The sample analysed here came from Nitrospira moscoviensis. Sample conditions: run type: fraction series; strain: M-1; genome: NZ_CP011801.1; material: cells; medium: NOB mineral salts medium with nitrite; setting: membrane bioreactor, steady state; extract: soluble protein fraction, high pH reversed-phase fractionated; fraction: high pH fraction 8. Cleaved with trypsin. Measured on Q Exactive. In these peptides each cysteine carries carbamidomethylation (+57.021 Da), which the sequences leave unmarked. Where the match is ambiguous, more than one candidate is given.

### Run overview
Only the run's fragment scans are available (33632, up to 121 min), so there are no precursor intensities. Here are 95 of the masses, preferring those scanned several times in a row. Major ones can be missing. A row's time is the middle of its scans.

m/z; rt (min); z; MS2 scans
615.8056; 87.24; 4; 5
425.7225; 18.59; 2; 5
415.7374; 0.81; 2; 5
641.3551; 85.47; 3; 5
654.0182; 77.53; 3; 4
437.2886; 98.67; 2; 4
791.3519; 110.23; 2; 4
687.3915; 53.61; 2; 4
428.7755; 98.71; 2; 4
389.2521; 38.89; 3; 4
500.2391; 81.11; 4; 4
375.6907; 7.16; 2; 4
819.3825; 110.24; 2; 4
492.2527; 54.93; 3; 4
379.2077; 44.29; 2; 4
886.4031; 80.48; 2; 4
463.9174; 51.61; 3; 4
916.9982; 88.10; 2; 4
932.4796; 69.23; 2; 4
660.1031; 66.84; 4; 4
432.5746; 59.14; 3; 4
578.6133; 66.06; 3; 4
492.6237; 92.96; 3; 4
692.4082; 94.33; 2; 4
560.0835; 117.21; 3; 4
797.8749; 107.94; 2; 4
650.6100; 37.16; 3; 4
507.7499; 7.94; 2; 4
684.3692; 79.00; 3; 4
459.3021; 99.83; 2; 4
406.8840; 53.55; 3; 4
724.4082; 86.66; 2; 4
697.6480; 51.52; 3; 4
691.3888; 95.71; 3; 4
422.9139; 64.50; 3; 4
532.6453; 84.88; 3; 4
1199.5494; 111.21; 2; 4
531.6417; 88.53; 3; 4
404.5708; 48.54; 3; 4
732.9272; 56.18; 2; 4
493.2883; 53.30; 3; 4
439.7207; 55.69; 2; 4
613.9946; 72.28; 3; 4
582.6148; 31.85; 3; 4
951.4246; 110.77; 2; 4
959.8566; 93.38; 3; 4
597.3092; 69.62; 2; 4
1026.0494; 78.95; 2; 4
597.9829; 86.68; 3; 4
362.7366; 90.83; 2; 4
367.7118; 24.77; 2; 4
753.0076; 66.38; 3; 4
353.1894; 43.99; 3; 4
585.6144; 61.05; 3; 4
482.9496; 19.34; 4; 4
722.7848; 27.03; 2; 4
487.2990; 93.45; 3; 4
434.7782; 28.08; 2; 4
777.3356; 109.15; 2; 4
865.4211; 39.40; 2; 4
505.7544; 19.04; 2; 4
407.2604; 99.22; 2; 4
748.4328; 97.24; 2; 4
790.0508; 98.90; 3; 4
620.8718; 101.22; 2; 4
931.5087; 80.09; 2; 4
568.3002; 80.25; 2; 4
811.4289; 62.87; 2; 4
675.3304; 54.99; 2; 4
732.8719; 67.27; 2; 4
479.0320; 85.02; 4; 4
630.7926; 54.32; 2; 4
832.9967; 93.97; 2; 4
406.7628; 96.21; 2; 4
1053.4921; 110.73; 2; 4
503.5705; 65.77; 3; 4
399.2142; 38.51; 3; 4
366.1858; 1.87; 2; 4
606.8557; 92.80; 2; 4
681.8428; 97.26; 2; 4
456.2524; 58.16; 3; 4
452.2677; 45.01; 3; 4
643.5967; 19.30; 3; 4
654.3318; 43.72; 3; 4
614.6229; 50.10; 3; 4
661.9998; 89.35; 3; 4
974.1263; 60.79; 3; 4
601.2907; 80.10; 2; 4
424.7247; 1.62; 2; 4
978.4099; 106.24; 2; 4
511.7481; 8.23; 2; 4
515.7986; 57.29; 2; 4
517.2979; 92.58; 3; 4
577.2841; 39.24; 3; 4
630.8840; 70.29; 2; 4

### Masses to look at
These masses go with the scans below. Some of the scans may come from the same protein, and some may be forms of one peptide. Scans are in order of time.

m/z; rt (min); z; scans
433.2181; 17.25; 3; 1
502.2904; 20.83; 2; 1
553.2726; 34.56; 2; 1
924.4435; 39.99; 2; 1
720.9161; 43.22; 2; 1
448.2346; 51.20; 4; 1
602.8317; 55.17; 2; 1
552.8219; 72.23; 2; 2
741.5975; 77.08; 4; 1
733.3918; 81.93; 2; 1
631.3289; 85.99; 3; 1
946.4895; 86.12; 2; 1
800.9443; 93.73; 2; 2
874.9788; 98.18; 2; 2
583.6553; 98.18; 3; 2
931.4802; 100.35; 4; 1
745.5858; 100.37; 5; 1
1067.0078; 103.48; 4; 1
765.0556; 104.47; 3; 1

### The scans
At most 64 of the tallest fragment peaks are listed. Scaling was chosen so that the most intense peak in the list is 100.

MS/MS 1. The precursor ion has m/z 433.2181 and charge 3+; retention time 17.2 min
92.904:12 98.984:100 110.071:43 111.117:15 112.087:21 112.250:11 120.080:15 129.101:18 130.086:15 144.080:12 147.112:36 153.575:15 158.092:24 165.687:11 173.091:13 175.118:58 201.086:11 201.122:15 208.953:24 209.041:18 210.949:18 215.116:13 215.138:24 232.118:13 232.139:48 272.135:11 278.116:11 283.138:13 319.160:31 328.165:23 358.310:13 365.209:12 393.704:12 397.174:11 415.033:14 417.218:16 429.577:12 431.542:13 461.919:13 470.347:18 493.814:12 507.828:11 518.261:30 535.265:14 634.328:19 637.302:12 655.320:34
Fragment matches: 175.118 [y1], 417.218 [y4], 518.261 [y5], 655.320 [y6], 328.165 [y6²⁺], 158.092 [y1-NH3], 272.135 [y2-NH3], 637.302 [y6-H2O], 319.160 [y6-H2O²⁺], 215.138 [a2], 110.071 [imm(H)], 112.087 [imm(R-NH3)]
Matches:
1. IEADTIHTAGNR, 0.90
From: Putative Steroid Delta-isomerase (NITMOv2_2424, A0A0K2GE06)

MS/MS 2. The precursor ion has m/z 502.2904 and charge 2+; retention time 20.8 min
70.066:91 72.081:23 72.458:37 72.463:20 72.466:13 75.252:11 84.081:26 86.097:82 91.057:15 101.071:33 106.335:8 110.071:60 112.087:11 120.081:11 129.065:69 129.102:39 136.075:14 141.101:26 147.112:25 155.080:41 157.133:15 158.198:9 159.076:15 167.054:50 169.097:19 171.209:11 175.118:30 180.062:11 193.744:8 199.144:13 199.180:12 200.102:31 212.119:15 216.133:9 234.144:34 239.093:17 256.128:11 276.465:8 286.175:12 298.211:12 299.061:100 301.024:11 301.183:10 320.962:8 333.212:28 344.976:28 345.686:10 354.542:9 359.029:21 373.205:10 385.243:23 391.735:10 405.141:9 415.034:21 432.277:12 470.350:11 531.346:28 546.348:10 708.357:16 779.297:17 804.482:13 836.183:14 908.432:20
Fragment matches: 147.112 [y1], 234.144 [y2], 333.212 [y3], 432.277 [y4], 531.346 [y5], 804.482 [y8], 129.065 [b2], 200.102 [b3], 129.102 [y1-H2O], 216.133 [y2-H2O], 101.071 [a2], 286.175 [internal SVV], 298.211 [internal VVV], 373.205 [internal SSVV], 385.243 [internal SVVV], 72.081 [imm(V)], 84.081 [imm(K-NH3)]
Matches:
1. AGASSVVVVSK, 0.99
From: Molybdopterin-guanine dinucleotide biosynthesis protein B (mobB, A0A0K2GHH0)

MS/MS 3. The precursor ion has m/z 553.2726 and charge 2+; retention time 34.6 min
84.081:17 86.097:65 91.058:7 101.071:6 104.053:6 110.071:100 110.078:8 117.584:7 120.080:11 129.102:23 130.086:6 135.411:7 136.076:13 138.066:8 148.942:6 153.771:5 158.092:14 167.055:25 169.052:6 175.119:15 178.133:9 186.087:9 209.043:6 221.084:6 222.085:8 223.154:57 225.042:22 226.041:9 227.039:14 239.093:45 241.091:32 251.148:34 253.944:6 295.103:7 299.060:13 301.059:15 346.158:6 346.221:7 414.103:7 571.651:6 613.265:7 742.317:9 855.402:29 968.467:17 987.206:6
Fragment matches: 175.119 [y1], 742.317 [y6], 855.402 [y7], 251.148 [b2], 158.092 [y1-NH3], 346.158 [y3-NH3], 346.221 [b3-H2O], 223.154 [a2], 86.097 [imm(L/I)], 104.053 [imm(M)], 110.071 [imm(H)], 136.076 [imm(Y)]
Matches:
1. HLIESYMGR, 0.99
From: Pup deamidase/depupylase (dop, A0A0K2GGI6)

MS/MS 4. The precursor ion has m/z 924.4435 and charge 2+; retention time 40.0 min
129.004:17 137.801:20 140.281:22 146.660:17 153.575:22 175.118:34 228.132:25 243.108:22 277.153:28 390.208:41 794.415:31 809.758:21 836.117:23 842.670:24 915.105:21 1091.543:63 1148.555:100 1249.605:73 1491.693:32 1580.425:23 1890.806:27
Fragment matches: 175.118 [y1], 390.208 [y3], 794.415 [y6], 1091.543 [y9], 1148.555 [y10], 1249.605 [y11], 1491.693 [y13], 228.132 [b3], 243.108 [internal NQ]
Matches:
1. VGAENQTGPAEYQISQR, 0.99
From: Pup deamidase/depupylase (dop, A0A0K2GGI6)

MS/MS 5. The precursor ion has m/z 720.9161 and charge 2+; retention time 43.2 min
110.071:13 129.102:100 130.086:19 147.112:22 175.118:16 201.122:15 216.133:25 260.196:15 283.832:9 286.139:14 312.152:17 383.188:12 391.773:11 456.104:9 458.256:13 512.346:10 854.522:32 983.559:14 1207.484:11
Fragment matches: 147.112 [y1], 260.196 [y2], 854.522 [y8], 983.559 [y9], 201.122 [b2], 458.256 [b4], 129.102 [y1-H2O], 130.086 [y1-NH3], 286.139 [internal VDA], 312.152 [internal PVD], 383.188 [internal PVDA]
Matches:
1. LSKEEPVDAVLIK, 0.90
From: Corrinoid adenosyltransferase (yvqK, A0A0K2GBC6)

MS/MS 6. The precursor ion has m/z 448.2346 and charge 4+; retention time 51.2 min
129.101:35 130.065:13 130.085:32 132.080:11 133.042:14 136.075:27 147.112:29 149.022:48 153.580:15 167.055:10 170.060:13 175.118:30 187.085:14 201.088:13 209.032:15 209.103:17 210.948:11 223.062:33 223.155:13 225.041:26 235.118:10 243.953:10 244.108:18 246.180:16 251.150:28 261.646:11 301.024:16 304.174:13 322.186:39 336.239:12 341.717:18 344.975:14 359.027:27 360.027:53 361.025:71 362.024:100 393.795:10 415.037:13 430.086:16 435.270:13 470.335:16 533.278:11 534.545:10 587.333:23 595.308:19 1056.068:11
Fragment matches: 147.112 [y1], 246.180 [y2], 251.150 [b2], 322.186 [b3], 435.270 [b4], 129.101 [y1-H2O], 130.085 [y1-NH3], 304.174 [b3-H2O], 223.155 [a2], 133.042 [imm(C(cam))]
Matches:
1. IHALCLEAEHDIAAVK, 0.90
From: Uncharacterized protein (NITMOv2_4861, A0A0K2GK44)

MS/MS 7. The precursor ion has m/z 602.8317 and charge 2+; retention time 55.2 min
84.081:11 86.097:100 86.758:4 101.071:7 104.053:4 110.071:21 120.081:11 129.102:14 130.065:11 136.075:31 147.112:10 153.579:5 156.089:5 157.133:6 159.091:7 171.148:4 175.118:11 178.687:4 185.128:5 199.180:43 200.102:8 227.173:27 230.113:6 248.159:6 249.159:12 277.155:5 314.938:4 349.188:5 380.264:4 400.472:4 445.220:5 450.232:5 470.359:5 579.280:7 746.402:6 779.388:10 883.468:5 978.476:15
Fragment matches: 147.112 [y1], 248.159 [y2], 450.232 [y4], 579.280 [y5], 779.388 [y7], 978.476 [y9], 227.173 [b2], 129.102 [y1-H2O], 445.220 [y8-H2O²⁺], 199.180 [a2], 157.133 [internal LA-CO], 185.128 [internal LA], 200.102 [internal AQ], 84.081 [imm(K-NH3)], 86.097 [imm(L/I)], 101.071 [imm(Q)], 104.053 [imm(M)]
Matches:
1. ILAQSLEAMTK, 0.99
From: Pup deamidase/depupylase (dop, A0A0K2GGI6)

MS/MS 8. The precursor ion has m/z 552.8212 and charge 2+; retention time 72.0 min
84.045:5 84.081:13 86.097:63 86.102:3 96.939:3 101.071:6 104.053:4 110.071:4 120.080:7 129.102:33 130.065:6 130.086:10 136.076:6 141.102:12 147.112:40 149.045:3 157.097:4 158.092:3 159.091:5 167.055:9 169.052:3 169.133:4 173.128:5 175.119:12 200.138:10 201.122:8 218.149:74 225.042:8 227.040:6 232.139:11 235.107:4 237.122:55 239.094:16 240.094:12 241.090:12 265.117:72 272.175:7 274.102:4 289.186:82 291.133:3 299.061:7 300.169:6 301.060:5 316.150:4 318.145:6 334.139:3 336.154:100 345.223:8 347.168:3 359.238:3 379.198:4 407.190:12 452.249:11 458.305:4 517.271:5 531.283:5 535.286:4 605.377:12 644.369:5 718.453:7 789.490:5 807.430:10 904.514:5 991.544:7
Fragment matches: 175.119 [y1], 359.238 [y3], 458.305 [y4], 605.377 [y5], 718.453 [y6], 789.490 [y7], 904.514 [y8], 991.544 [y9], 201.122 [b2], 316.150 [b3], 158.092 [y1-NH3], 173.128 [a2], 86.097 [imm(L/I)], 120.080 [imm(F)]
Matches:
1. LSDALFVLAR, 0.99
From: Corrinoid adenosyltransferase (yvqK, A0A0K2GBC6)
Probable co-eluting peptide: LWYLADGIR (2+), giving 300.169 [b2], 345.223 [y3], 531.283 [y5], 644.369 [y6], 807.430 [y7]

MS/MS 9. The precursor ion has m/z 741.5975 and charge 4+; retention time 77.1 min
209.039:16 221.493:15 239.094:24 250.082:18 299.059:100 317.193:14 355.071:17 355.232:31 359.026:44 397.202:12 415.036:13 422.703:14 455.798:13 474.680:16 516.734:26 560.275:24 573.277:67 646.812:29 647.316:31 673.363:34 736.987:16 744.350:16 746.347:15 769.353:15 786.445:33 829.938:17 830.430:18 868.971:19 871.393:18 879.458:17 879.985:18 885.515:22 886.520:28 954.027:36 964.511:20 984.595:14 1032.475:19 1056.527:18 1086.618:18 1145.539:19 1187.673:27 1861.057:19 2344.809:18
Fragment matches: 397.202 [y3], 871.393 [y7], 422.703 [b8²⁺], 1032.475 [b10], 516.734 [b10²⁺], 1145.539 [b11], 573.277 [b11²⁺], 646.812 [b12²⁺], 239.094 [b5-H2O²⁺], 647.316 [b12²⁺ isotope]
Matches:
1. DNGHAHLVMGLFLAQSGQSEQSMQSYK, 0.60
From: Uncharacterized protein (NITMOv2_4861, A0A0K2GK44), if the peptide is right

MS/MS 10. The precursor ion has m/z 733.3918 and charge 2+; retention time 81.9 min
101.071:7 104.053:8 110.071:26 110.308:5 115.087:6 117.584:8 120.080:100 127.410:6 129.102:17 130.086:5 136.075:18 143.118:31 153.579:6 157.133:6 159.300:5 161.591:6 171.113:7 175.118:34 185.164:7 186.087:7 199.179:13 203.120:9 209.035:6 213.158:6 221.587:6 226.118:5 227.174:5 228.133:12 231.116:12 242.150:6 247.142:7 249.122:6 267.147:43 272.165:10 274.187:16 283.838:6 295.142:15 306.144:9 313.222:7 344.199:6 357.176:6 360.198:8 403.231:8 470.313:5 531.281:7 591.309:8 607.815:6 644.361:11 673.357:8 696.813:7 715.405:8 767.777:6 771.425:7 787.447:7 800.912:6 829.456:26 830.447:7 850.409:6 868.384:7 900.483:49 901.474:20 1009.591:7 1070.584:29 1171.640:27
Fragment matches: 175.118 [y1], 274.187 [y2], 403.231 [y3], 531.281 [y4], 644.361 [y5], 715.405 [y6], 829.456 [y7], 900.483 [y8], 1070.584 [y10], 1171.640 [y11], 295.142 [b2], 267.147 [a2], 143.118 [internal GI-CO], 171.113 [internal GI], 186.087 [internal AN], 242.150 [internal LQ], 249.122 [internal FT], 306.144 [internal FTG], 357.176 [internal QEV], 101.071 [imm(Q)], 120.080 [imm(F)]
Matches:
1. FFTGIANALQEVR, 0.99
From: Putative Steroid Delta-isomerase (NITMOv2_2424, A0A0K2GE06)

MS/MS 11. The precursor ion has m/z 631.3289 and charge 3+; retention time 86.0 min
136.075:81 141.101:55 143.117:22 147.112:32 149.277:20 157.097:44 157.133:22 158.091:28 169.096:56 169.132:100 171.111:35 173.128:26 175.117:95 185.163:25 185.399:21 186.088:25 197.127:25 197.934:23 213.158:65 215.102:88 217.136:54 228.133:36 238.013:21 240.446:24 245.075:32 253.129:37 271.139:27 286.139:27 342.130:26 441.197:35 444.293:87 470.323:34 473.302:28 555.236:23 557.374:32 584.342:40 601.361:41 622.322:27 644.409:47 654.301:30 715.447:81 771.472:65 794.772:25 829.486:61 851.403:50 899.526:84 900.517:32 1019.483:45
Fragment matches: 175.117 [y1], 444.293 [y4], 557.374 [y5], 644.409 [y6], 715.447 [y7], 829.486 [y8], 215.102 [b2], 286.139 [b3], 158.091 [y1-NH3], 136.075 [imm(Y)]
Matches:
1. VDAYGTVDELNASIGIVR, 0.90
From: Corrinoid adenosyltransferase (yvqK, A0A0K2GBC6)

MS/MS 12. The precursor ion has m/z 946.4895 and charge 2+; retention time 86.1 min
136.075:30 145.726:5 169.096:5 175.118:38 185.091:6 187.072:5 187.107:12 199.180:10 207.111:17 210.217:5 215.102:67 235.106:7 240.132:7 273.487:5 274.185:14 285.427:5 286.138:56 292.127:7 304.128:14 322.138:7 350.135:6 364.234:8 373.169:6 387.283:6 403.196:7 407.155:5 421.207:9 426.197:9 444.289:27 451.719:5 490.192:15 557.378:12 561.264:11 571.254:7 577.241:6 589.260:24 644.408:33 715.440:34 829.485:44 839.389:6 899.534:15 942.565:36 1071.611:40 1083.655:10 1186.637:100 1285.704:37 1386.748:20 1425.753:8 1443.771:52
The same neutral mass as scan 11, at another charge and at about the same time. Recurring here: that scan's b2, b3, y1, y4, y5, y6, y7 and y8.
Fragment matches: 175.118 [y1], 274.185 [y2], 444.289 [y4], 557.378 [y5], 644.408 [y6], 715.440 [y7], 829.485 [y8], 942.565 [y9], 1071.611 [y10], 1186.637 [y11], 1285.704 [y12], 1386.748 [y13], 1443.771 [y14], 215.102 [b2], 286.138 [b3], 1425.753 [y14-H2O], 589.260 [b6-H2O], 187.107 [a2], 187.072 [internal DA], 207.111 [internal AY-CO], 235.106 [internal AY], 292.127 [internal AYG], 304.128 [internal YGT-H2O], 322.138 [internal YGT], 350.135 [internal DAY], 373.169 [internal GTVD], 407.155 [internal DAYG], 421.207 [internal YGTV], 136.075 [imm(Y)]
Matches:
1. VDAYGTVDELNASIGIVR, 0.99
From: Corrinoid adenosyltransferase (yvqK, A0A0K2GBC6)

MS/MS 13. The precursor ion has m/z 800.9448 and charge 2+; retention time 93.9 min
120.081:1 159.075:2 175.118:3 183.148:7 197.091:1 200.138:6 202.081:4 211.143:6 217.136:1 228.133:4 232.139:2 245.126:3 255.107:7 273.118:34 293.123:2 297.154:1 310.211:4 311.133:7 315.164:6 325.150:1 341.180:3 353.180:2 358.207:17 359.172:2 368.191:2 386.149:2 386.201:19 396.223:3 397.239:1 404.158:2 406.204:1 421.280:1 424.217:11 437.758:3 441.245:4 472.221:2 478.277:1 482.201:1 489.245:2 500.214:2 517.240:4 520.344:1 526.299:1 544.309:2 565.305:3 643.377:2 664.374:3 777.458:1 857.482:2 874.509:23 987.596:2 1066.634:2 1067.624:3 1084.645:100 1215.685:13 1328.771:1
Fragment matches: 175.118 [y1], 232.139 [y2], 478.277 [y4], 565.305 [y5], 664.374 [y6], 777.458 [y7], 874.509 [y8], 437.758 [y8²⁺], 987.596 [y9], 1084.645 [y10], 1215.685 [y11], 1328.771 [y12], 159.075 [b2], 273.118 [b3], 386.201 [b4], 517.240 [b5], 857.482 [y8-NH3], 1066.634 [y10-H2O], 1067.624 [y10-NH3], 255.107 [b3-H2O], 368.191 [b4-H2O], 500.214 [b5-NH3], 245.126 [a3], 358.207 [a4], 489.245 [a5], 183.148 [internal PI-CO], 200.138 [internal NL-CO], 202.081 [internal SN], 211.143 [internal PI], 228.133 [internal NL], 297.154 [internal SNL-H2O], 310.211 [internal PIV], 315.164 [internal SNL], 359.172 [internal NLM], 397.239 [internal PIVS], 421.280 [internal PIPI], 520.344 [internal PIPIV], 544.309 [internal PIVSF], 643.377 [internal PIVSFV], 120.081 [imm(F)]
Matches:
1. ASNLMPIPIVSFVGR, 0.99
From: Molybdopterin-guanine dinucleotide biosynthesis protein B (mobB, A0A0K2GHH0)

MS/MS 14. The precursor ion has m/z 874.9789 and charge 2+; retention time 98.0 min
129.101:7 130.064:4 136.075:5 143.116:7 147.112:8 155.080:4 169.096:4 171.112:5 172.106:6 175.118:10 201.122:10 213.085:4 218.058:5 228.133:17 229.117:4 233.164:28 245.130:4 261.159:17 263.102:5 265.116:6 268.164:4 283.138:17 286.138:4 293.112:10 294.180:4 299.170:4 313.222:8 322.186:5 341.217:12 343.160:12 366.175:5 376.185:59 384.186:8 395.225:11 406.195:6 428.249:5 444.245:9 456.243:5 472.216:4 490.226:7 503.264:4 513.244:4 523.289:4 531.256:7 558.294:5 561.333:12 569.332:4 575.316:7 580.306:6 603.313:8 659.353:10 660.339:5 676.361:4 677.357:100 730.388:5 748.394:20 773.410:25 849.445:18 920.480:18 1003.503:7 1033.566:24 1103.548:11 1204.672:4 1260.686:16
Fragment matches: 147.112 [y1], 294.180 [y2], 395.225 [y3], 523.289 [y4], 580.306 [y5], 677.357 [y6], 748.394 [y7], 849.445 [y8], 920.480 [y9], 1033.566 [y10], 1260.686 [y13], 261.159 [b2], 376.185 [b3], 603.313 [b6], 129.101 [y1-H2O], 659.353 [y6-H2O], 660.339 [y6-NH3], 730.388 [y7-H2O], 233.164 [a2], 575.316 [a6], 143.116 [internal IG-CO], 155.080 [internal PG], 169.096 [internal AP], 171.112 [internal IG], 201.122 [internal DI-CO], 228.133 [internal IGG], 229.117 [internal DI], 263.102 [internal FD], 283.138 [internal PGQ], 286.138 [internal DIG], 341.217 [internal IGGI], 343.160 [internal DIGG], 384.186 [internal PGQT], 531.256 [internal PGQTF]
Matches:
1. LFDIGGILATAPGQTFK, 0.99
From: Corrinoid adenosyltransferase (yvqK, A0A0K2GBC6)

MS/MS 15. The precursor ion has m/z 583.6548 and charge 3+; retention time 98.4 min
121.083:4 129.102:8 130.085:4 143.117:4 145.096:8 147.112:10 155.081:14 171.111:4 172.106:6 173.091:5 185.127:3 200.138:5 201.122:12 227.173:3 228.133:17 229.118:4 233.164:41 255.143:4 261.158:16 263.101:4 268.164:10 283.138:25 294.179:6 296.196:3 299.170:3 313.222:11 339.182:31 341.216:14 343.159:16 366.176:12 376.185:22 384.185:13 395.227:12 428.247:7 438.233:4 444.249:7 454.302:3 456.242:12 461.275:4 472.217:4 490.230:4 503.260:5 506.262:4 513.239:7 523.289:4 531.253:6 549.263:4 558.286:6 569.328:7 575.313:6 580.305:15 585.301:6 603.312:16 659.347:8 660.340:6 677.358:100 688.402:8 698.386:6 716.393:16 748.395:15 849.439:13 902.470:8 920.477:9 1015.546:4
Same neutral mass as scan 14, in a different charge state and at about the same time. Shared peaks include scan 14's y2, y3, y4, y5, y6, y7, y8 and y9.
Fragment matches: 147.112 [y1], 294.179 [y2], 395.227 [y3], 523.289 [y4], 580.305 [y5], 677.358 [y6], 339.182 [y6²⁺], 748.395 [y7], 849.439 [y8], 920.477 [y9], 261.158 [b2], 376.185 [b3], 603.312 [b6], 716.393 [b7], 129.102 [y1-H2O], 130.085 [y1-NH3], 506.262 [y4-NH3], 659.347 [y6-H2O], 902.470 [y9-H2O], 1015.546 [y10-H2O], 585.301 [b6-H2O], 698.386 [b7-H2O], 233.164 [a2], 575.313 [a6], 688.402 [a7], 143.117 [internal IG-CO], 145.096 [internal AT-CO], 155.081 [internal PG], 171.111 [internal IG], 173.091 [internal AT], 185.127 [internal LA], 201.122 [internal DI-CO], 227.173 [internal IL], 228.133 [internal IGG], 229.118 [internal DI], 263.101 [internal FD], 283.138 [internal PGQ], 341.216 [internal IGGI], 343.159 [internal DIGG], 384.185 [internal PGQT], 531.253 [internal PGQTF]
Matches:
1. LFDIGGILATAPGQTFK, 0.99
From: Corrinoid adenosyltransferase (yvqK, A0A0K2GBC6)

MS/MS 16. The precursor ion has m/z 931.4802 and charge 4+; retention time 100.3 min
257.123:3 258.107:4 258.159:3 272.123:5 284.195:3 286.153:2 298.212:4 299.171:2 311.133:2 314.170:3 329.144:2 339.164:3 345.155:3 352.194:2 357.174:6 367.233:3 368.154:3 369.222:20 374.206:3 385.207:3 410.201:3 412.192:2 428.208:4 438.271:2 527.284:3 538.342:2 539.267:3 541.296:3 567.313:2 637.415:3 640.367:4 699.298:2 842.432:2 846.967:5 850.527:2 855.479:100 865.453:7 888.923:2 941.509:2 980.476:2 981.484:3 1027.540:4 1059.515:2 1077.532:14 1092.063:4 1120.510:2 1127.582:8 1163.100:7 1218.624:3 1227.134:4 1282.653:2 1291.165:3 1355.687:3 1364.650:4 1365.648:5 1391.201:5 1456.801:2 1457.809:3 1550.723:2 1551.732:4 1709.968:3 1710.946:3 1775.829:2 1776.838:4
Fragment matches: 538.342 [y4], 637.415 [y5], 850.527 [y7], 1456.801 [y12], 1709.968 [y14], 855.479 [y14²⁺], 1027.540 [y17²⁺], 1092.063 [y18²⁺], 1127.582 [y19²⁺], 1163.100 [y20²⁺], 1227.134 [y21²⁺], 1291.165 [y22²⁺], 1355.687 [y23²⁺], 1391.201 [y24²⁺], 298.212 [b3], 842.432 [b8], 941.509 [b9], 846.967 [y14-NH3²⁺], 1218.624 [y21-NH3²⁺], 1282.653 [y22-NH3²⁺], 567.313 [b6-H2O], 257.123 [internal QQ], 258.107 [internal EQ], 258.159 [internal WV-CO], 272.123 [internal AEA], 286.153 [internal WV], 311.133 [internal AEQ-H2O], 314.170 [internal LAE], 329.144 [internal AEQ], 345.155 [internal SAW], 385.207 [internal LAEA], 1457.809 [y12 isotope]
Matches:
1. LLAEASAWVAEQQAAEQTDPRPYFAQNVVHLLR with an M+1 precursor, 0.90
From: Uncharacterized protein (NITMOv2_4861, A0A0K2GK44)

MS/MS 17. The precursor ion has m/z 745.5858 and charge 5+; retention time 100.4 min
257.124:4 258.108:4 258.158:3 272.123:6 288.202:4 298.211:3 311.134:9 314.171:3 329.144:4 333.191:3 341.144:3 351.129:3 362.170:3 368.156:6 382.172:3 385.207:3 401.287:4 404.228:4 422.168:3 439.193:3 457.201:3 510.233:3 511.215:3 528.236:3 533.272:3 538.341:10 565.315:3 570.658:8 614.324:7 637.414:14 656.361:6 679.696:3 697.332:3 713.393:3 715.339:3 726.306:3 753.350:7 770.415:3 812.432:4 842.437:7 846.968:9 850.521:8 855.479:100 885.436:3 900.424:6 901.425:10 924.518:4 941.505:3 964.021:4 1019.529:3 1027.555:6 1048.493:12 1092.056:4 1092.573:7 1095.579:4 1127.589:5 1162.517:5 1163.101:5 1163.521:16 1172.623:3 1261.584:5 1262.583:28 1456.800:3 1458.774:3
Fragment matches: 288.202 [y2], 401.287 [y3], 538.341 [y4], 637.414 [y5], 850.521 [y7], 1456.800 [y12], 855.479 [y14²⁺], 570.658 [y14³⁺], 1027.555 [y17²⁺], 1092.056 [y18²⁺], 1127.589 [y19²⁺], 1163.101 [y20²⁺], 298.211 [b3], 656.361 [b7], 842.437 [b8], 941.505 [b9], 846.968 [y14-NH3²⁺], 257.124 [internal QQ], 258.108 [internal EQ], 272.123 [internal AEA], 311.134 [internal AEQ-H2O], 314.171 [internal LAE], 329.144 [internal AEQ], 382.172 [internal YFA], 385.207 [internal LAEA], 457.201 [internal AEQQ], 510.233 [internal YFAQ]
Matches:
1. LLAEASAWVAEQQAAEQTDPRPYFAQNVVHLLR with an M+2 precursor, 0.90
From: Uncharacterized protein (NITMOv2_4861, A0A0K2GK44)

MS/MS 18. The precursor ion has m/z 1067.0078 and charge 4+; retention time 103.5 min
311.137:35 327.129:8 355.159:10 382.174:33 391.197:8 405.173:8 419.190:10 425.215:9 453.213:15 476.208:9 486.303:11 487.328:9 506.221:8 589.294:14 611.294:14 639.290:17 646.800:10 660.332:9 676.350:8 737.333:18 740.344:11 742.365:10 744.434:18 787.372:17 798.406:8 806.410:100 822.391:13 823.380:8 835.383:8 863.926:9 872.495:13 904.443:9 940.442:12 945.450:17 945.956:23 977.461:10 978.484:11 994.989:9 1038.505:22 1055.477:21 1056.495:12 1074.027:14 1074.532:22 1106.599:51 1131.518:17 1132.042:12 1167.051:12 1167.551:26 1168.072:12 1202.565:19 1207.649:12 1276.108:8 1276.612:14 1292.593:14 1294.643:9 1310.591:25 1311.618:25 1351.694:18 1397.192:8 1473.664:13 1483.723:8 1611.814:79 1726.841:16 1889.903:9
Fragment matches: 487.328 [y4], 744.434 [y7], 872.495 [y8], 1106.599 [y10], 1207.649 [y11], 1351.694 [y13], 676.350 [y13²⁺], 1611.814 [y15], 806.410 [y15²⁺], 1726.841 [y16], 863.926 [y16²⁺], 1889.903 [y17], 945.450 [y17²⁺], 994.989 [y18²⁺], 1038.505 [y19²⁺], 1074.027 [y20²⁺], 1131.518 [y21²⁺], 1167.051 [y22²⁺], 1202.565 [y23²⁺], 1276.108 [y24²⁺], 1311.618 [y25²⁺], 311.137 [b2], 382.174 [b3], 453.213 [b4], 639.290 [b5], 740.344 [b6], 940.442 [b8], 1055.477 [b9], 1310.591 [b12], 1473.664 [b13], 1292.593 [b12-H2O], 425.215 [a4], 611.294 [a5], 405.173 [internal FAAD], 419.190 [internal PSAY], 506.221 [internal PYGST], 589.294 [internal PSAYVA], 945.956 [y17²⁺ isotope], 1074.532 [y20²⁺ isotope], 1167.551 [y22²⁺ isotope], 1276.612 [y24²⁺ isotope]
Matches:
1. YFAAWTSLDPSAYVAAFAADASVYDPYGSTPHQGAEALRK, 0.99
From: Putative Steroid Delta-isomerase (NITMOv2_2424, A0A0K2GE06)

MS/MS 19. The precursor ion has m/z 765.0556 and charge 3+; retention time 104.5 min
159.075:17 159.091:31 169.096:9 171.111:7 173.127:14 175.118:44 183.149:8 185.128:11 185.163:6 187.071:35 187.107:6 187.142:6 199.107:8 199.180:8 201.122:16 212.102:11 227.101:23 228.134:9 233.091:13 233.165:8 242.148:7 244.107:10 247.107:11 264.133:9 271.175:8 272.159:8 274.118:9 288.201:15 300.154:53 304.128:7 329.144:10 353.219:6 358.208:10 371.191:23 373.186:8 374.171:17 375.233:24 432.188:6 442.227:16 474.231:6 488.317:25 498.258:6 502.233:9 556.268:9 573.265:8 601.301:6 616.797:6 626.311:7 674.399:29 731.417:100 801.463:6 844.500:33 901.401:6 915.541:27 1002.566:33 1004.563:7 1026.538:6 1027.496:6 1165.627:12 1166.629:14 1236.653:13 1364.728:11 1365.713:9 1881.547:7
Fragment matches: 175.118 [y1], 288.201 [y2], 375.233 [y3], 488.317 [y4], 674.399 [y5], 731.417 [y6], 844.500 [y7], 915.541 [y8], 1002.566 [y9], 1165.627 [y10], 1364.728 [y13], 187.071 [b2], 300.154 [b3], 371.191 [b4], 442.227 [b5], 556.268 [b6], 271.175 [y2-NH3], 358.208 [y3-NH3], 159.075 [a2], 272.159 [a3], 171.111 [internal LG], 173.127 [internal IS-CO], 185.128 [internal AL], 199.107 [internal PE-CO], 201.122 [internal IS], 212.102 [internal NP], 227.101 [internal PE], 242.148 [internal ALG], 244.107 [internal GW], 374.171 [internal PEF], 573.265 [internal PEFGAA], 159.091 [imm(W)], 1166.629 [y10 isotope]
Matches:
1. DALAANPEFGAAYSALGWISLR, 0.99
From: Uncharacterized protein (NITMOv2_4861, A0A0K2GK44)

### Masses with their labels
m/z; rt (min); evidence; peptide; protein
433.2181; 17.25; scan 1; IEADTIHTAGNR; Putative Steroid Delta-isomerase (A0A0K2GE06)
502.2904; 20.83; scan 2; AGASSVVVVSK; mobB
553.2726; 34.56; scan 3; HLIESYMGR; dop
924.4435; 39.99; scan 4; VGAENQTGPAEYQISQR; dop
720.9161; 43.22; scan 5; LSKEEPVDAVLIK; yvqK
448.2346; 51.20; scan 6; IHALCLEAEHDIAAVK; Uncharacterized protein (A0A0K2GK44)
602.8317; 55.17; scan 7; ILAQSLEAMTK; dop
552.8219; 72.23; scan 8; LSDALFVLAR; yvqK
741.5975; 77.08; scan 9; DNGHAHLVMGLFLAQSGQSEQSMQSYK (uncertain); Uncharacterized protein (A0A0K2GK44), if the peptide is right
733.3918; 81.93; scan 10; FFTGIANALQEVR; Putative Steroid Delta-isomerase (A0A0K2GE06)
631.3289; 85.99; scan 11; VDAYGTVDELNASIGIVR; yvqK
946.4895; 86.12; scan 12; VDAYGTVDELNASIGIVR; yvqK
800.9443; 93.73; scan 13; ASNLMPIPIVSFVGR; mobB
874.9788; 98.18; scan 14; LFDIGGILATAPGQTFK; yvqK
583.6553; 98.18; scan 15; LFDIGGILATAPGQTFK; yvqK
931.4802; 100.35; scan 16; LLAEASAWVAEQQAAEQTDPRPYFAQNVVHLLR with an M+1 precursor; Uncharacterized protein (A0A0K2GK44)
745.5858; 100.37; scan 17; LLAEASAWVAEQQAAEQTDPRPYFAQNVVHLLR with an M+2 precursor; Uncharacterized protein (A0A0K2GK44)
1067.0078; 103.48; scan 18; YFAAWTSLDPSAYVAAFAADASVYDPYGSTPHQGAEALRK; Putative Steroid Delta-isomerase (A0A0K2GE06)
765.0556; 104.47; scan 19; DALAANPEFGAAYSALGWISLR; Uncharacterized protein (A0A0K2GK44)

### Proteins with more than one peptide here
- Scans 1, 10 and 18: 3 peptides of Putative Steroid Delta-isomerase (NITMOv2_2424, A0A0K2GE06). These scans cover residues 15-79 of its 130 residues.
- Scans 2 and 13: 2 peptides of Molybdopterin-guanine dinucleotide biosynthesis protein B (mobB, A0A0K2GHH0). These scans cover residues 2-16 and 64-74 of its 177 residues.
- Scans 3, 4 and 7: 3 peptides of Pup deamidase/depupylase (dop, A0A0K2GGI6). These scans cover residues 124-134, 192-208 and 368-376 of its 500 residues.
- Scans 5, 8, 11, 12, 14 and 15: 4 peptides of Corrinoid adenosyltransferase (yvqK, A0A0K2GBC6). These scans cover residues 31-48, 75-91, 150-162 and 167-176 of its 198 residues.
- Scans 6, 16, 17 and 19: 3 peptides of Uncharacterized protein (NITMOv2_4861, A0A0K2GK44). These scans cover residues 26-58, 67-82 and 257-278 of its 351 residues. Scan 9 may belong here too.